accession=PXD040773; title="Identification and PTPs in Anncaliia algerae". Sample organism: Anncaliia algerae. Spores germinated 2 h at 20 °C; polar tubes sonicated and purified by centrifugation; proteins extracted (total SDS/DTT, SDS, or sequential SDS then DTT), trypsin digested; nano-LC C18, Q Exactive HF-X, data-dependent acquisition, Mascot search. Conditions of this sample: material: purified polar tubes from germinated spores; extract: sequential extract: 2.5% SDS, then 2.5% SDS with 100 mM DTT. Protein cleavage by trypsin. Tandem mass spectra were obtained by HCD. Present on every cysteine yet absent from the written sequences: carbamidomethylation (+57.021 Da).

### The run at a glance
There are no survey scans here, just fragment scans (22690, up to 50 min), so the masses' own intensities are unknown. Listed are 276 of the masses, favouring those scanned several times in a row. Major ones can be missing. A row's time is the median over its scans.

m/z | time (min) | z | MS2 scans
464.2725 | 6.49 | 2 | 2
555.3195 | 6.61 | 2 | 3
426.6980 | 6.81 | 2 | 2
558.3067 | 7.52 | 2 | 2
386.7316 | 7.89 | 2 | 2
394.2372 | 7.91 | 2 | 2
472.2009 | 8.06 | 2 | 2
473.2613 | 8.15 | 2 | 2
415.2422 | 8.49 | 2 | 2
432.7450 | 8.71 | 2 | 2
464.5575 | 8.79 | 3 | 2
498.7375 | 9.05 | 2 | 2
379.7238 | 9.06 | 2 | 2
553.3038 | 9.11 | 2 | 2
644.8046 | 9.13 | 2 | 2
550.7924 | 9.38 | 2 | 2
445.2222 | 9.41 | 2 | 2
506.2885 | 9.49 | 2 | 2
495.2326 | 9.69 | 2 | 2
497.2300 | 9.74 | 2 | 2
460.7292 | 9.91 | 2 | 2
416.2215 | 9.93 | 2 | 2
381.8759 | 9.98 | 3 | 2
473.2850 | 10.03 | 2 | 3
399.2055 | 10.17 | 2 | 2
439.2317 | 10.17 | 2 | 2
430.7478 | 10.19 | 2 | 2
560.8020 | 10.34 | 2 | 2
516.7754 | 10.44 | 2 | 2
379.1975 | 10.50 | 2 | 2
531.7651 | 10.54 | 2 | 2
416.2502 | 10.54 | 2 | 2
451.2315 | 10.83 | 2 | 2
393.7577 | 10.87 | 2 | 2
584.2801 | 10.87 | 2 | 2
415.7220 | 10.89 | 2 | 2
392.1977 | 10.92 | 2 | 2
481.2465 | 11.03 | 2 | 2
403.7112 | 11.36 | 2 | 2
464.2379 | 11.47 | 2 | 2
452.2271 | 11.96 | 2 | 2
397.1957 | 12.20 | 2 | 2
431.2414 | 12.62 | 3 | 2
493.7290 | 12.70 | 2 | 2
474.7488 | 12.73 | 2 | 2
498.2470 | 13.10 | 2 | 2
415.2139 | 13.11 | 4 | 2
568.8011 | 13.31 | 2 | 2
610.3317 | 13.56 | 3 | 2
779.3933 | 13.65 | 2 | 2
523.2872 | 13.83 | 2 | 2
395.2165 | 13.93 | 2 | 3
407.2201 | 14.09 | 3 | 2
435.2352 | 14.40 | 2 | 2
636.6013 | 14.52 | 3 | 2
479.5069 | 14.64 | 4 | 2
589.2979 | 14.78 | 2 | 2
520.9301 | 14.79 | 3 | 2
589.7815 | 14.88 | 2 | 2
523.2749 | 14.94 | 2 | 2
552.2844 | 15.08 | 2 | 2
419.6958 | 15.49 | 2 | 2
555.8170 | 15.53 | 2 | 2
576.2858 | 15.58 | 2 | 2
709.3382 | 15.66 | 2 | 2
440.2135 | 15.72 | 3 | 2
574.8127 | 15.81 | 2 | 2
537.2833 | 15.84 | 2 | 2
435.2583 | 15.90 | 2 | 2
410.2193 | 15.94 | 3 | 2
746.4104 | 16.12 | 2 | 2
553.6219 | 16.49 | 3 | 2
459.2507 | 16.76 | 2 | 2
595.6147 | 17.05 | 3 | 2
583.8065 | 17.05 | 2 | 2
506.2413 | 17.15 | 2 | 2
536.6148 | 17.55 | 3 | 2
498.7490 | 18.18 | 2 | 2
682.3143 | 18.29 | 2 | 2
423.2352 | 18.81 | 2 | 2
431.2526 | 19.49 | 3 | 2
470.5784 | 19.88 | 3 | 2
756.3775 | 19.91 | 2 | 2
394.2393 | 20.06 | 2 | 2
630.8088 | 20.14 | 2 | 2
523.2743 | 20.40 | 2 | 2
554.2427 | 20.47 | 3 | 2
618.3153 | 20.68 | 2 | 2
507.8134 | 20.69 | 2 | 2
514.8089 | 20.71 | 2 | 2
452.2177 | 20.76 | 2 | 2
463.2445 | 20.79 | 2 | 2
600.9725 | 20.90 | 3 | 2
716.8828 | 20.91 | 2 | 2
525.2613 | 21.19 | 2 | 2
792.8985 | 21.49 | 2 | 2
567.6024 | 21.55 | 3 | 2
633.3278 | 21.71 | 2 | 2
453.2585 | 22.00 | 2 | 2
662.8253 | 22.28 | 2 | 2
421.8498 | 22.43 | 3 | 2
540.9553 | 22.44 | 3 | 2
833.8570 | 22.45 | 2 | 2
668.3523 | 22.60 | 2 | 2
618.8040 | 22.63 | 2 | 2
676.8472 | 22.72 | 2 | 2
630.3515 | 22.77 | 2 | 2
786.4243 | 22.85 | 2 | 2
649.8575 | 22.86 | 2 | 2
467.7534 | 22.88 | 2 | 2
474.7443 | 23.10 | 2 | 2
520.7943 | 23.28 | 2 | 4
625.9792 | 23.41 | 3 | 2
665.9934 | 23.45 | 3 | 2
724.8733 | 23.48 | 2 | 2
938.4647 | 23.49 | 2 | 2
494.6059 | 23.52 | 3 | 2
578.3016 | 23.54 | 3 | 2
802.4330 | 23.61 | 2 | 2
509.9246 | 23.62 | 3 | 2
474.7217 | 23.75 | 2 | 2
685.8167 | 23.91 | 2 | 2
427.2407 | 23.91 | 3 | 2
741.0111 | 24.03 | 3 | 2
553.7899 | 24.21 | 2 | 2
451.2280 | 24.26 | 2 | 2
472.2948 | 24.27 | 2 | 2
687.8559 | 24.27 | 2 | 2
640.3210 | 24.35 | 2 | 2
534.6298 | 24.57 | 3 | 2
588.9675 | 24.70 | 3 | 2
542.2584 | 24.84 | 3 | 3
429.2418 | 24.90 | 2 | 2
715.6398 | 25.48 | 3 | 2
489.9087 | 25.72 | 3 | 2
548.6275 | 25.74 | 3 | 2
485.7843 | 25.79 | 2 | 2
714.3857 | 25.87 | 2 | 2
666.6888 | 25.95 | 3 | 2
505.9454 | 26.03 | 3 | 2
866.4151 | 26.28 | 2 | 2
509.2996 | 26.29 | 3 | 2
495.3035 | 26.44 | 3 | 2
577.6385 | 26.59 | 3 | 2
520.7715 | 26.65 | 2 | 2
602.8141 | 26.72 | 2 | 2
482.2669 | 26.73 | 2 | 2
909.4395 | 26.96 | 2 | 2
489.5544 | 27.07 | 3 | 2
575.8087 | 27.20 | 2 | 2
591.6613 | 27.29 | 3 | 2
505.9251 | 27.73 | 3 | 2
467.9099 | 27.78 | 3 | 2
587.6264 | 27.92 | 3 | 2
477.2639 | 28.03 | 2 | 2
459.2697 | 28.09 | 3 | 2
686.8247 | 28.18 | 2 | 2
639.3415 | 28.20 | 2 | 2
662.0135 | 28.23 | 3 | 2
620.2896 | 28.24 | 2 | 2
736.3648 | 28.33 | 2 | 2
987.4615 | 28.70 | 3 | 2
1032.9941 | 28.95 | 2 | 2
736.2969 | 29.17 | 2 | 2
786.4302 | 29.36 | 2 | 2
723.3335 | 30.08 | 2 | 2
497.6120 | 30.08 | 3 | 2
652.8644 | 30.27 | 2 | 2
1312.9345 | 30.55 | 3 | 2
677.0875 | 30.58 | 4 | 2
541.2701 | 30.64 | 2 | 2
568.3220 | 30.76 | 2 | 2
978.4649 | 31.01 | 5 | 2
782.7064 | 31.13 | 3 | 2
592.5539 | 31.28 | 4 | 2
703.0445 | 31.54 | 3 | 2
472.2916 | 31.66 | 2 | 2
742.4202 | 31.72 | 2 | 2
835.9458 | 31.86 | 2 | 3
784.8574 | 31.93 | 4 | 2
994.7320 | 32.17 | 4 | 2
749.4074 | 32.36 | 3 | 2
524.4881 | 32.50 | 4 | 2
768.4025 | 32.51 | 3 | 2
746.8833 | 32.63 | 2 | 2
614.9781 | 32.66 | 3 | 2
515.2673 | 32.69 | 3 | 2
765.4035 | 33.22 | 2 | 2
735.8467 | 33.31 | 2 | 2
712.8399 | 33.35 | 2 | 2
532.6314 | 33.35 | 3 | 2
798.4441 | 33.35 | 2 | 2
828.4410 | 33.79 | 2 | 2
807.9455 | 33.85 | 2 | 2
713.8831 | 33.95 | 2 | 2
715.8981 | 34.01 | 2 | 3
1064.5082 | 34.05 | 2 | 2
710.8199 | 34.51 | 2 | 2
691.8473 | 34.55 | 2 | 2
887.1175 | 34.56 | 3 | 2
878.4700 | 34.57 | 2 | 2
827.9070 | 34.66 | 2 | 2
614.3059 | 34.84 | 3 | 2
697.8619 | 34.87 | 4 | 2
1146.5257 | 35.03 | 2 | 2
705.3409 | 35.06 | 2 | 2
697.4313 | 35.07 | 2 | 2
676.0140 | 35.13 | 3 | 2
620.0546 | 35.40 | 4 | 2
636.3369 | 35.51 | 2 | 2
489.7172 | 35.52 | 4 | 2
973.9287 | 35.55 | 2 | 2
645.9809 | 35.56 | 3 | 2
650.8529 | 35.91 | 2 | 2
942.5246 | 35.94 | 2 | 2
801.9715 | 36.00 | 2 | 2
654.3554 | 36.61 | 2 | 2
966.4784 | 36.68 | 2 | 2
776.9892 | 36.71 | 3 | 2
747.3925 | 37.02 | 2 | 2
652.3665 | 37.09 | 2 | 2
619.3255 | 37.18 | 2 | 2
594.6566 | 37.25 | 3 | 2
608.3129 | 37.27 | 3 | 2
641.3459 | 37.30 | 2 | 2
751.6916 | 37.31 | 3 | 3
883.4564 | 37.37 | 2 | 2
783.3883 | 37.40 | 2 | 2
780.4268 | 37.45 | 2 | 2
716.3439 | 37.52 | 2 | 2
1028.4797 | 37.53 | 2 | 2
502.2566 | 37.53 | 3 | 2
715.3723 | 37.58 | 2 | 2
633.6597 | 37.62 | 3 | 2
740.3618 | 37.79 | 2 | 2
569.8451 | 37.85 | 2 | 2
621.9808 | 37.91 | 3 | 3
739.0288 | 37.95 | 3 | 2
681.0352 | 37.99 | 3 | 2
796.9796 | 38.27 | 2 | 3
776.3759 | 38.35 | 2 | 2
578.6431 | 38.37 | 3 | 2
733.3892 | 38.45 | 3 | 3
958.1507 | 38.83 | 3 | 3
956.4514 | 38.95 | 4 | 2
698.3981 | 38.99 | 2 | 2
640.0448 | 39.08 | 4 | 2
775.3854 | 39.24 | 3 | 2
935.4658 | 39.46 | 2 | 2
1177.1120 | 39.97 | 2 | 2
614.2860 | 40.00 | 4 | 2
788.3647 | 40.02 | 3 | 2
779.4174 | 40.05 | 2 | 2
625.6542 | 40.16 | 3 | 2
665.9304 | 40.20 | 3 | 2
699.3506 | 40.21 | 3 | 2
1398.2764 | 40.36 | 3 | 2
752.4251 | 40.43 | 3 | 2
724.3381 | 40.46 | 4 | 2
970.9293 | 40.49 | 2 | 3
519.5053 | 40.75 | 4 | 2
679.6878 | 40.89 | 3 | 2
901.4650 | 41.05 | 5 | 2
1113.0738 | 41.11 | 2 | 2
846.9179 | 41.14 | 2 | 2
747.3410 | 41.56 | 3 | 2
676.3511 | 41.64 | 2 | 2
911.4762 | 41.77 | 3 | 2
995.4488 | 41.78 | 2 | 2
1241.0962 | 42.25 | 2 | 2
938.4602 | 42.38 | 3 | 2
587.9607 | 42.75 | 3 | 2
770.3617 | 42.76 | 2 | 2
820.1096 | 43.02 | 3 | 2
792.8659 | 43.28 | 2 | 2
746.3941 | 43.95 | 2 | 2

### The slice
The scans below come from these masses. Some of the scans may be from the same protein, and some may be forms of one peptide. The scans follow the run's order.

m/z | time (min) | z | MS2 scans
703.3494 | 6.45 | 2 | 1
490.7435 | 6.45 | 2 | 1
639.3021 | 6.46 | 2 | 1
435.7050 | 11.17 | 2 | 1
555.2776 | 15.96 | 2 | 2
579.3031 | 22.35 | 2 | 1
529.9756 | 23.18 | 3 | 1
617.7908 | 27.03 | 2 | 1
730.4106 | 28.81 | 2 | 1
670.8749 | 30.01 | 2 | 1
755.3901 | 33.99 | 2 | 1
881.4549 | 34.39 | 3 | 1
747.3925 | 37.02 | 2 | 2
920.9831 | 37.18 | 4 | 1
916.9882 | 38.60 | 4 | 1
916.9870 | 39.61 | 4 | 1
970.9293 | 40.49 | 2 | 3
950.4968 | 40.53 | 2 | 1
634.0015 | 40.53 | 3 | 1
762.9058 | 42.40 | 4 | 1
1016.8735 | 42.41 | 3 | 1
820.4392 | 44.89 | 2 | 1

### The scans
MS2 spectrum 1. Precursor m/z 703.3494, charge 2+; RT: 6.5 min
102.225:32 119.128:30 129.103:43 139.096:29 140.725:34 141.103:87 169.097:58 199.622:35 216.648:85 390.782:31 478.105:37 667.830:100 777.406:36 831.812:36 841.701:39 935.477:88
Peak labels: 777.41 y(8); 935.48 y(10); 667.83 y(14)++; 169.10 b(2); 129.10 y(1)-H2O; 141.10 a(2)
Hits:
#1 APSSQGTASASEGKK (prob. 0.90)

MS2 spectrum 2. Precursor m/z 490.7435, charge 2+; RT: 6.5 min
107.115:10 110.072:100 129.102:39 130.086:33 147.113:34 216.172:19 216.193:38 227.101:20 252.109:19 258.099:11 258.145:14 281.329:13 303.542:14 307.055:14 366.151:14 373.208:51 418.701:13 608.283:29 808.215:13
Peak labels: 147.11 y(1); 373.21 y(3); 252.11 b(2); 366.15 b(3); 608.28 b(5); 129.10 y(1)-H2O; 130.09 y(1)-NH3; 258.15 y(2)-H2O; 227.10 internal-EP; 110.07 immonium H
Hits:
#1 HNNIEPEK (prob. 0.90)

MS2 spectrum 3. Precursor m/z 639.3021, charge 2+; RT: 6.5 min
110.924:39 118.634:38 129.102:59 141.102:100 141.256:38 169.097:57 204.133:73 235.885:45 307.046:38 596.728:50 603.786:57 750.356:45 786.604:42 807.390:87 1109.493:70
Compared with scan 1, this peptide measures about 128.09 Da lighter. Shared peaks include scan 1's b(2). Shifted by that mass, divided by the ion's charge: that scan's y(10) to 807.39 (y(9) here), y(14)++ to 603.79 (y(13)++ here).
Peak labels: 204.13 y(2); 750.36 y(8); 807.39 y(9); 1109.49 y(12); 603.79 y(13)++; 169.10 b(2); 129.10 y(1)-H2O; 141.10 a(2)
Hits:
#1 APSSQGTASASEGK (prob. 0.90)

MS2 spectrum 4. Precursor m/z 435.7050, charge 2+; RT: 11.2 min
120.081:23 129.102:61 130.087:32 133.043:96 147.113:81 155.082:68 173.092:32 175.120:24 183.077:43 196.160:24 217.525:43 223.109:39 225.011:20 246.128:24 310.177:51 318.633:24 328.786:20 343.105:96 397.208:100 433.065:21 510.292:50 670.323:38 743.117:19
Peak labels: 147.11 y(1); 310.18 y(2); 397.21 y(3); 510.29 y(4); 670.32 y(5); 129.10 y(1)-H2O; 130.09 y(1)-NH3; 183.08 b(2)-H2O; 343.11 b(3)-H2O; 173.09 a(2); 133.04 immonium C(cam)
Hits:
#1 EACLSYK (prob. 0.99)

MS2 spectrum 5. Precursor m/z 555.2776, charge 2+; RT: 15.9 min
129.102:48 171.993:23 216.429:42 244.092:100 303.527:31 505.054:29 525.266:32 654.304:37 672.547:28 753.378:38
Peak labels: 525.27 y(4); 654.30 y(5); 753.38 y(6); 244.09 b(3); 129.10 y(1)-H2O
Hits:
#1 AGDLVEYTNK (prob. 0.90)

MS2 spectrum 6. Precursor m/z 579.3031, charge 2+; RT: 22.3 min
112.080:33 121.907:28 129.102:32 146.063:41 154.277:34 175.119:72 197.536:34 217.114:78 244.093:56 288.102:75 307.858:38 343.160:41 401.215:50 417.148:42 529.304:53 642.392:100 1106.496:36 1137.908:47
Peak labels: 175.12 y(1); 401.22 y(3); 529.30 y(4); 642.39 y(5); 288.10 b(2); 417.15 b(3); 146.06 a(1); 244.09 internal-NE; 343.16 internal-NEV
Hits:
#1 (ac)-MNEVLKPER (prob. 0.99)

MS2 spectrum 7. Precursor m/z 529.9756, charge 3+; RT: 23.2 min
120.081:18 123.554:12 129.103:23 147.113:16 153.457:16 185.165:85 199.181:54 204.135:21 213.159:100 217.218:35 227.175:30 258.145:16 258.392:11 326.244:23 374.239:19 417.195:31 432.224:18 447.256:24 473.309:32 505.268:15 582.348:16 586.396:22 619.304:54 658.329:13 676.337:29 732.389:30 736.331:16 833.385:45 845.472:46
Peak labels: 147.11 y(1); 374.24 y(3); 473.31 y(4); 586.40 y(5); 676.34 b(6); 129.10 y(1)-H2O; 258.15 y(2)-NH3; 432.22 b(4)-H2O; 658.33 b(6)-H2O
Hits:
#1 KGYTPEVNLIVVQK (prob. 0.90)

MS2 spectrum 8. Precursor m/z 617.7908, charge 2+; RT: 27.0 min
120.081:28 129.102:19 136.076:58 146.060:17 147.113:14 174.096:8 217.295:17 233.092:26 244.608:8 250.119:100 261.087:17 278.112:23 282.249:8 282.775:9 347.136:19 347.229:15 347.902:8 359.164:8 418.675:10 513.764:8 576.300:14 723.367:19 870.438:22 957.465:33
Peak labels: 147.11 y(1); 347.23 y(3); 576.30 y(5); 723.37 y(6); 870.44 y(7); 957.47 y(8); 278.11 b(2); 129.10 y(1)-H2O; 261.09 b(2)-NH3; 347.14 b(3)-H2O; 250.12 a(2); 120.08 immonium F; 136.08 immonium Y
Hits:
#1 NYSFFNDSIK (prob. 0.99)

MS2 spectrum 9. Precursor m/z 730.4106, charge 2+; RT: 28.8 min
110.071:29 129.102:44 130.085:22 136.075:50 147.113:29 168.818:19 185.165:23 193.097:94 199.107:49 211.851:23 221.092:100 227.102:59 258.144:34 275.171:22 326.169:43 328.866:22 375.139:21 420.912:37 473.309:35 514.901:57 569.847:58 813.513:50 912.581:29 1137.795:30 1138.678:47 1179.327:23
Peak labels: 147.11 y(1); 275.17 y(2); 473.31 y(4); 813.51 y(7); 912.58 y(8); 1138.68 y(10); 569.85 y(10)++; 221.09 b(2); 129.10 y(1)-H2O; 130.09 y(1)-NH3; 258.14 y(2)-NH3; 193.10 a(2); 199.11 internal-TP; 227.10 internal-PE; 326.17 internal-PEV; 136.08 immonium Y
Hits:
#1 GYTPEVNLIVVQK (prob. 0.99)

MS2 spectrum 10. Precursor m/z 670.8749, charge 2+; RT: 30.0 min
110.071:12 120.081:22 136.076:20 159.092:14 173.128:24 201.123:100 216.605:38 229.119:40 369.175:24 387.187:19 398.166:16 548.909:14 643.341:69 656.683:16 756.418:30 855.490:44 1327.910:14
Peak labels: 643.34 y(6); 756.42 y(7); 855.49 y(8); 229.12 b(2); 387.19 b(4); 369.18 b(4)-H2O; 201.12 a(2); 398.17 internal-PNAD
Hits:
#1 DIGTVVLPNADVK (prob. 0.90)

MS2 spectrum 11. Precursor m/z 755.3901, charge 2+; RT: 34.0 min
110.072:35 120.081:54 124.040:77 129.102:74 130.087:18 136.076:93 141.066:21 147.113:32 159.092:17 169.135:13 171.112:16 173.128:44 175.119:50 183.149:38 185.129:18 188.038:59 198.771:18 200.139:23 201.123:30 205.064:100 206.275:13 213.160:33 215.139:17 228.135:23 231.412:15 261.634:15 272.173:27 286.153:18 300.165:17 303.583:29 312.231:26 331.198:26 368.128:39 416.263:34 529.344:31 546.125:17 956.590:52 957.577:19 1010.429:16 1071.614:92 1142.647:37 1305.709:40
Peak labels: 175.12 y(1); 416.26 y(3); 529.34 y(4); 956.59 y(8); 1071.61 y(9); 1142.65 y(10); 1305.71 y(11); 205.06 b(2); 368.13 b(3); 286.15 y(2)-NH3; 141.07 b(2)-CH4SO; 173.13 internal-SL-CO; 200.14 internal-LN-CO; 201.12 internal-SL; 228.14 internal-LN; 136.08 immonium Y
Hits:
#1 GM(ox)YADSLNLLLQR (prob. 0.99)

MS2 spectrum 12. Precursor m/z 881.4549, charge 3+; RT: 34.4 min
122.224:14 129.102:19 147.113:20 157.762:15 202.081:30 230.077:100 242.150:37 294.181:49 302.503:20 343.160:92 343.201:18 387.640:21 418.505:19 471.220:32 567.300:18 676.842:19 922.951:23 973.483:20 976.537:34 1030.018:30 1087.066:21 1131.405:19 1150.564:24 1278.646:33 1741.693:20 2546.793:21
Peak labels: 147.11 y(1); 294.18 y(2); 1150.56 y(10); 1278.65 y(12); 922.95 y(18)++; 973.48 y(19)++; 1030.02 y(20)++; 230.08 b(2); 343.16 b(3); 471.22 b(4); 129.10 y(1)-H2O; 202.08 a(2); 242.15 internal-LQ
Hits:
#1 NDLQILTGAISTHGASLNNNNSIFK (prob. 0.90)

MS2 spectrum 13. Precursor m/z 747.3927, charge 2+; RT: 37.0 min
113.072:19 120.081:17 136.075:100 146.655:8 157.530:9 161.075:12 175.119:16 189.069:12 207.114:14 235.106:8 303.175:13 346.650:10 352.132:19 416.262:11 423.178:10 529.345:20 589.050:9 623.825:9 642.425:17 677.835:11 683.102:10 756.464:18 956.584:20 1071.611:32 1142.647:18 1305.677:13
Compared with scan 11, this peptide measures about 15.99 Da lighter. Recurring here: that scan's y(1), y(3), y(4), y(8), y(9) and y(10). Moved by the same mass: scan 11's b(2) to 189.07, b(3) to 352.13.
Peak labels: 175.12 y(1); 303.18 y(2); 416.26 y(3); 529.35 y(4); 642.43 y(5); 756.46 y(6); 956.58 y(8); 1071.61 y(9); 1142.65 y(10); 189.07 b(2); 352.13 b(3); 161.08 a(2); 207.11 internal-YA-CO; 235.11 internal-YA; 136.08 immonium Y
Hits:
#1 GMYADSLNLLLQR (prob. 0.99)

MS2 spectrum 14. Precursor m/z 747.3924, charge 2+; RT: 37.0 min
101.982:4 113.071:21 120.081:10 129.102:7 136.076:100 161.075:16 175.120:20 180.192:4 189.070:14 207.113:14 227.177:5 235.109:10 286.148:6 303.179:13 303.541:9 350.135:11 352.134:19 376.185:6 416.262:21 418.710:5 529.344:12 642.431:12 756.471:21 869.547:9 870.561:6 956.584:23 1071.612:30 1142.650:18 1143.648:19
The same precursor as scan 13 and at about the same time. Recurring here: scan 13's y(2), y(3), y(4), y(5), y(6), y(8), y(9) and y(10).
Peak labels: 175.12 y(1); 303.18 y(2); 416.26 y(3); 529.34 y(4); 642.43 y(5); 756.47 y(6); 869.55 y(7); 956.58 y(8); 1071.61 y(9); 1142.65 y(10); 189.07 b(2); 352.13 b(3); 286.15 y(2)-NH3; 161.08 a(2); 207.11 internal-YA-CO; 227.18 internal-LL; 235.11 internal-YA; 350.14 internal-YAD; 136.08 immonium Y; 1143.65 y(10) iso1
Hits:
#1 GMYADSLNLLLQR (prob. 0.99)

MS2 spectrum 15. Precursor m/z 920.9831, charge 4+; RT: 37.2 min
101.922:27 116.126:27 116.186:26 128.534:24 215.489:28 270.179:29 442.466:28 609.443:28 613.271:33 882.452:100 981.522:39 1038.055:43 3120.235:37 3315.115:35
Peak labels: 613.27 y(5); 882.45 y(8); 981.52 y(9); 270.18 internal-IVG
Hits:
#1 LINRPTM(ox)LIGADVSHPGIGDLESPSIVGIVSSYEK (prob. 0.55)

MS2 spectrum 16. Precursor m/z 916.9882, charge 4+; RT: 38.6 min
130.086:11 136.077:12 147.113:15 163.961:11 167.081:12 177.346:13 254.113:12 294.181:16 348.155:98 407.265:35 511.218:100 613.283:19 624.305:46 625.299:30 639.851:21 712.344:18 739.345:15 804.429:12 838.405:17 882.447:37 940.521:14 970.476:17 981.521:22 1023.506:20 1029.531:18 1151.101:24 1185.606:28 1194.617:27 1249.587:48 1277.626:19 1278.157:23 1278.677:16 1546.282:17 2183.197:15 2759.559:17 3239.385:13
Peak labels: 147.11 y(1); 613.28 y(5); 712.34 y(6); 882.45 y(8); 981.52 y(9); 1278.68 y(12); 639.85 y(12)++; 804.43 y(15)++; 1185.61 y(23)++; 1029.53 b(20)++; 130.09 y(1)-NH3; 1277.63 b(25)-NH3++; 136.08 immonium Y
Hits:
#1 LINRPTMLIGADVSHPGIGDLESPSIVGIVSSYEK (prob. 0.60)

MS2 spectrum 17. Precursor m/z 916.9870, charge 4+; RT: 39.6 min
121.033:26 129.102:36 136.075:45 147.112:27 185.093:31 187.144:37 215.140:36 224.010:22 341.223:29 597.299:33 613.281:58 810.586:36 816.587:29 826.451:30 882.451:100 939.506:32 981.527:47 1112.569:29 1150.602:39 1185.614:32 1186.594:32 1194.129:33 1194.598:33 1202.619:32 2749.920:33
Peak labels: 147.11 y(1); 613.28 y(5); 882.45 y(8); 981.53 y(9); 1185.61 y(23)++; 341.22 b(3); 826.45 b(7); 1150.60 b(22)++; 1194.13 b(23)++; 129.10 y(1)-H2O; 185.09 internal-SP; 136.08 immonium Y
Hits:
#1 LINRPTMLIGADVSHPGIGDLESPSIVGIVSSYEK (prob. 0.90)

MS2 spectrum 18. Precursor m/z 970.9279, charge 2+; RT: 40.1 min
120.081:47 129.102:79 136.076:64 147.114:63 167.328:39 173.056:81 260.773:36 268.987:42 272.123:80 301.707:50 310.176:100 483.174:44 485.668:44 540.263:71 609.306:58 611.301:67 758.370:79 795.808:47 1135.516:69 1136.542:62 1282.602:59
Peak labels: 147.11 y(1); 310.18 y(2); 540.26 y(4); 611.30 y(5); 758.37 y(6); 1135.52 y(9); 1282.60 y(10); 173.06 b(2); 272.12 b(3); 129.10 y(1)-H2O; 120.08 immonium F; 136.08 immonium Y
Hits:
#1 DGVGDSQFYDVFATEYK (prob. 0.99)

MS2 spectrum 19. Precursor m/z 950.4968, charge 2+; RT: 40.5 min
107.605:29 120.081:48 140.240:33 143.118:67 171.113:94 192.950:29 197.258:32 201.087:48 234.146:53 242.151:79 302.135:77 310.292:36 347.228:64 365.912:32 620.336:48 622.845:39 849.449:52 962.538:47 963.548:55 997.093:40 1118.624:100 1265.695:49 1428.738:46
Peak labels: 234.15 y(2); 347.23 y(3); 620.34 y(5); 849.45 y(7); 962.54 y(8); 1118.62 y(10); 1265.70 y(11); 1428.74 y(12); 171.11 b(2); 242.15 b(3); 143.12 a(2); 201.09 internal-AE; 302.14 internal-AET; 120.08 immonium F; 963.55 y(8) iso1
Hits:
#1 AVAETYFGVITQCILSK (prob. 0.99)

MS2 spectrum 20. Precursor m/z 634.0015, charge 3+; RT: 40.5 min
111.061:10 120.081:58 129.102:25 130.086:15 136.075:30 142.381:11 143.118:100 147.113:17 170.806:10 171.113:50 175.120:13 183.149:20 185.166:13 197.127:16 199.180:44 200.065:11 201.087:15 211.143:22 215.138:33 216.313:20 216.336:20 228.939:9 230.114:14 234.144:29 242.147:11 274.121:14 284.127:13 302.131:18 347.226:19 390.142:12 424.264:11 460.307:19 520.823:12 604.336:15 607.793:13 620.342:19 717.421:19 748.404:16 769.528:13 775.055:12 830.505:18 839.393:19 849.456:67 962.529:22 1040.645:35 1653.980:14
Same neutral mass as scan 19, at another charge and at about the same time. Shared peaks include that scan's b(2), b(3), y(2), y(3), y(5), y(7) and y(8).
Peak labels: 147.11 y(1); 234.14 y(2); 347.23 y(3); 460.31 y(4); 620.34 y(5); 748.40 y(6); 849.46 y(7); 962.53 y(8); 171.11 b(2); 242.15 b(3); 839.39 b(8); 129.10 y(1)-H2O; 130.09 y(1)-NH3; 143.12 a(2); 197.13 internal-IT-H2O; 201.09 internal-AE; 215.14 internal-IT; 230.11 internal-TQ; 274.12 internal-CI; 302.13 internal-AET; 390.14 internal-TQC; 120.08 immonium F; 136.08 immonium Y
Hits:
#1 AVAETYFGVITQCILSK (prob. 0.99)

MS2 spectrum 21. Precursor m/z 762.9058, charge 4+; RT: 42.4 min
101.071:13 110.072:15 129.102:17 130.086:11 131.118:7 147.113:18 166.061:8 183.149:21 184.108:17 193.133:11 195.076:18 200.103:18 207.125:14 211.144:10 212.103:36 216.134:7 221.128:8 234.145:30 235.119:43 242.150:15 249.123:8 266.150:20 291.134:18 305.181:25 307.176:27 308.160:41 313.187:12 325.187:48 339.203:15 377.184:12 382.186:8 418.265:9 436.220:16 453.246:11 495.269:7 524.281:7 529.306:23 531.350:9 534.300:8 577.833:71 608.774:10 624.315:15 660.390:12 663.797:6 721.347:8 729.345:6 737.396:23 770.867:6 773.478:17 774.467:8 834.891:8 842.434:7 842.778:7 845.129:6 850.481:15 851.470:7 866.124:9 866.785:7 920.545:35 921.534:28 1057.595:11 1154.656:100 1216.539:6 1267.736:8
Peak labels: 147.11 y(1); 234.15 y(2); 305.18 y(3); 418.27 y(4); 531.35 y(5); 660.39 y(6); 773.48 y(7); 920.55 y(8); 1057.60 y(9); 529.31 y(9)++; 1154.66 y(10); 577.83 y(10)++; 1267.74 y(11); 866.12 y(23)+++; 212.10 b(2); 325.19 b(3); 453.25 b(4); 524.28 b(5); 770.87 b(14)++; 834.89 b(15)++; 129.10 y(1)-H2O; 130.09 y(1)-NH3; 216.13 y(2)-H2O; 195.08 b(2)-NH3; 307.18 b(3)-H2O; 308.16 b(3)-NH3; 436.22 b(4)-NH3; 184.11 a(2); 183.15 internal-PL-CO; 200.10 internal-QA; 207.13 internal-PH-CO; 211.14 internal-PL; 235.12 internal-PH; 242.15 internal-LQ; 313.19 internal-LQA; 339.20 internal-PLQ; 382.19 internal-PHF; 495.27 internal-IPHF; 624.32 internal-PHFIE; 737.40 internal-PHFIEL; 101.07 immonium Q; 110.07 immonium H
Hits:
#1 NPLQASTISM(ox)HCIAQLIPHFIELIASK (prob. 0.99)

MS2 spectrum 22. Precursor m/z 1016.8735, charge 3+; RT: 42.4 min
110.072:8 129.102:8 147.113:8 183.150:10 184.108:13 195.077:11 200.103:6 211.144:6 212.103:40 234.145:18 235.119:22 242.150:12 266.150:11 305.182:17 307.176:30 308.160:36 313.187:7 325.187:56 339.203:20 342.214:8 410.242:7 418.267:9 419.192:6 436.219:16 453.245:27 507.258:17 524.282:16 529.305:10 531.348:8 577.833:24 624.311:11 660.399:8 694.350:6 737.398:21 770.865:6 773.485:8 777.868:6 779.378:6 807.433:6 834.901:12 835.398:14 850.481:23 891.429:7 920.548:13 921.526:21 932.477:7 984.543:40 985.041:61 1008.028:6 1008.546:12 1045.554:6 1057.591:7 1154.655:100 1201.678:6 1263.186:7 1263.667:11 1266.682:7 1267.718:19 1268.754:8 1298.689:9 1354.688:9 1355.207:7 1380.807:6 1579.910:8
Same neutral mass as scan 21, at another charge and at about the same time. Recurring here: that scan's y(6), y(7), y(8), y(9), y(9)++, y(10), y(10)++ and y(11).
Peak labels: 147.11 y(1); 234.15 y(2); 305.18 y(3); 418.27 y(4); 531.35 y(5); 660.40 y(6); 773.49 y(7); 920.55 y(8); 1057.59 y(9); 529.31 y(9)++; 1154.66 y(10); 577.83 y(10)++; 1267.72 y(11); 1380.81 y(12); 1579.91 y(14); 1263.19 y(22)++; 1298.69 y(23)++; 212.10 b(2); 325.19 b(3); 453.25 b(4); 524.28 b(5); 770.87 b(14)++; 834.90 b(15)++; 891.43 b(16)++; 129.10 y(1)-H2O; 1266.68 y(23)-CH4SO++; 195.08 b(2)-NH3; 307.18 b(3)-H2O; 308.16 b(3)-NH3; 436.22 b(4)-NH3; 507.26 b(5)-NH3; 694.35 b(7)-H2O; 807.43 b(8)-H2O; 184.11 a(2); 183.15 internal-PL-CO; 200.10 internal-QA; 211.14 internal-PL; 235.12 internal-PH; 242.15 internal-LQ; 313.19 internal-LQA; 339.20 internal-PLQ; 410.24 internal-PLQA; 624.31 internal-PHFIE; 737.40 internal-PHFIEL; 110.07 immonium H; 835.40 b(15)++ iso1
Hits:
#1 NPLQASTISM(ox)HCIAQLIPHFIELIASK (prob. 0.99)

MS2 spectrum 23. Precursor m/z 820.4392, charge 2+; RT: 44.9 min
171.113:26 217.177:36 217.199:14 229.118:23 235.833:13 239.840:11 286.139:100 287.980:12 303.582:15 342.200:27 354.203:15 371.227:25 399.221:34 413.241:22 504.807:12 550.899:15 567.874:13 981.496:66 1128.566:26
Peak labels: 981.50 y(9); 1128.57 y(10); 171.11 b(2); 286.14 b(3); 399.22 b(4); 371.23 a(4); 229.12 internal-DL; 342.20 internal-DLL
Hits:
#1 AVDLLFPGDFASFIK (prob. 0.90)

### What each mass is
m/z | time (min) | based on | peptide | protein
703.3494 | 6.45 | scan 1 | APSSQGTASASEGKK | Core Histone H2A/H2B/H3 domain-containing protein (A0A059EXP7)
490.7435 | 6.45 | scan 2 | HNNIEPEK | Piwi domain-containing protein (A0A059EY11)
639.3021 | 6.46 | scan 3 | APSSQGTASASEGK | Core Histone H2A/H2B/H3 domain-containing protein (A0A059EXP7)
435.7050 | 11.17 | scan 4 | EACLSYK | Piwi domain-containing protein (A0A059EY11)
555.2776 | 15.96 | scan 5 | AGDLVEYTNK | Core Histone H2A/H2B/H3 domain-containing protein (A0A059EXP7)
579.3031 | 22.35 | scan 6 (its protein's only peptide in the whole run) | (ac)-MNEVLKPER | Small ribosomal subunit protein uS10 domain-containing protein (A0A059EZZ7) (rests on one peptide)
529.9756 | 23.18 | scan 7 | KGYTPEVNLIVVQK | Piwi domain-containing protein (A0A059EY11)
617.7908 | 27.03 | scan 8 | NYSFFNDSIK | V-SNARE coiled-coil homology domain-containing protein (A0A059F1P8)
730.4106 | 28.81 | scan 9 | GYTPEVNLIVVQK | Piwi domain-containing protein (A0A059EY11)
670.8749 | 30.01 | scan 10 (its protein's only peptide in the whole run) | DIGTVVLPNADVK | (d)CMP kinase (A0A059EXP5) (rests on one peptide)
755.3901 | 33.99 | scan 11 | GM(ox)YADSLNLLLQR | V-SNARE coiled-coil homology domain-containing protein (A0A059F1P8)
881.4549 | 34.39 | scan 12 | NDLQILTGAISTHGASLNNNNSIFK | V-SNARE coiled-coil homology domain-containing protein (A0A059F1P8)
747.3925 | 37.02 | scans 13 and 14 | GMYADSLNLLLQR | V-SNARE coiled-coil homology domain-containing protein (A0A059F1P8)
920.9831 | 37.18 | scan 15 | LINRPTM(ox)LIGADVSHPGIGDLESPSIVGIVSSYEK (uncertain) | Piwi domain-containing protein (A0A059EY11), if the peptide is right
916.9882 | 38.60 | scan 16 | LINRPTMLIGADVSHPGIGDLESPSIVGIVSSYEK (uncertain) | Piwi domain-containing protein (A0A059EY11), if the peptide is right
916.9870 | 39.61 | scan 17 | LINRPTMLIGADVSHPGIGDLESPSIVGIVSSYEK | Piwi domain-containing protein (A0A059EY11)
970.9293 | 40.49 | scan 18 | DGVGDSQFYDVFATEYK | Piwi domain-containing protein (A0A059EY11)
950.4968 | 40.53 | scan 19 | AVAETYFGVITQCILSK | Piwi domain-containing protein (A0A059EY11)
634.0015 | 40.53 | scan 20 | AVAETYFGVITQCILSK | Piwi domain-containing protein (A0A059EY11)
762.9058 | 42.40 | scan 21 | NPLQASTISM(ox)HCIAQLIPHFIELIASK | Core Histone H2A/H2B/H3 domain-containing protein (A0A059EXP7)
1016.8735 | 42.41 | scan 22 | NPLQASTISM(ox)HCIAQLIPHFIELIASK | Core Histone H2A/H2B/H3 domain-containing protein (A0A059EXP7)
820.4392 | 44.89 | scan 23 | AVDLLFPGDFASFIK | Core Histone H2A/H2B/H3 domain-containing protein (A0A059EXP7)

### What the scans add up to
- Scans 1, 3, 5, 21, 22 and 23: 5 peptides of Core Histone H2A/H2B/H3 domain-containing protein (H312_03115, A0A059EXP7). These scans cover residues 19-33, 62-98 and 109-123 of its 140 residues.
- Scans 2, 4, 7, 9, 17, 18, 19 and 20: 7 peptides of Piwi domain-containing protein (H312_02661, A0A059EY11). These scans cover residues 473-489, 522-556, 592-599, 605-621 and 625-645 of its 789 residues. Scans 15 and 16 may belong here too.
- Scans 8, 11, 12, 13 and 14: 3 peptides of V-SNARE coiled-coil homology domain-containing protein (H312_01569, A0A059F1P8). These scans cover residues 12-36, 108-117 and 141-153 of its 209 residues.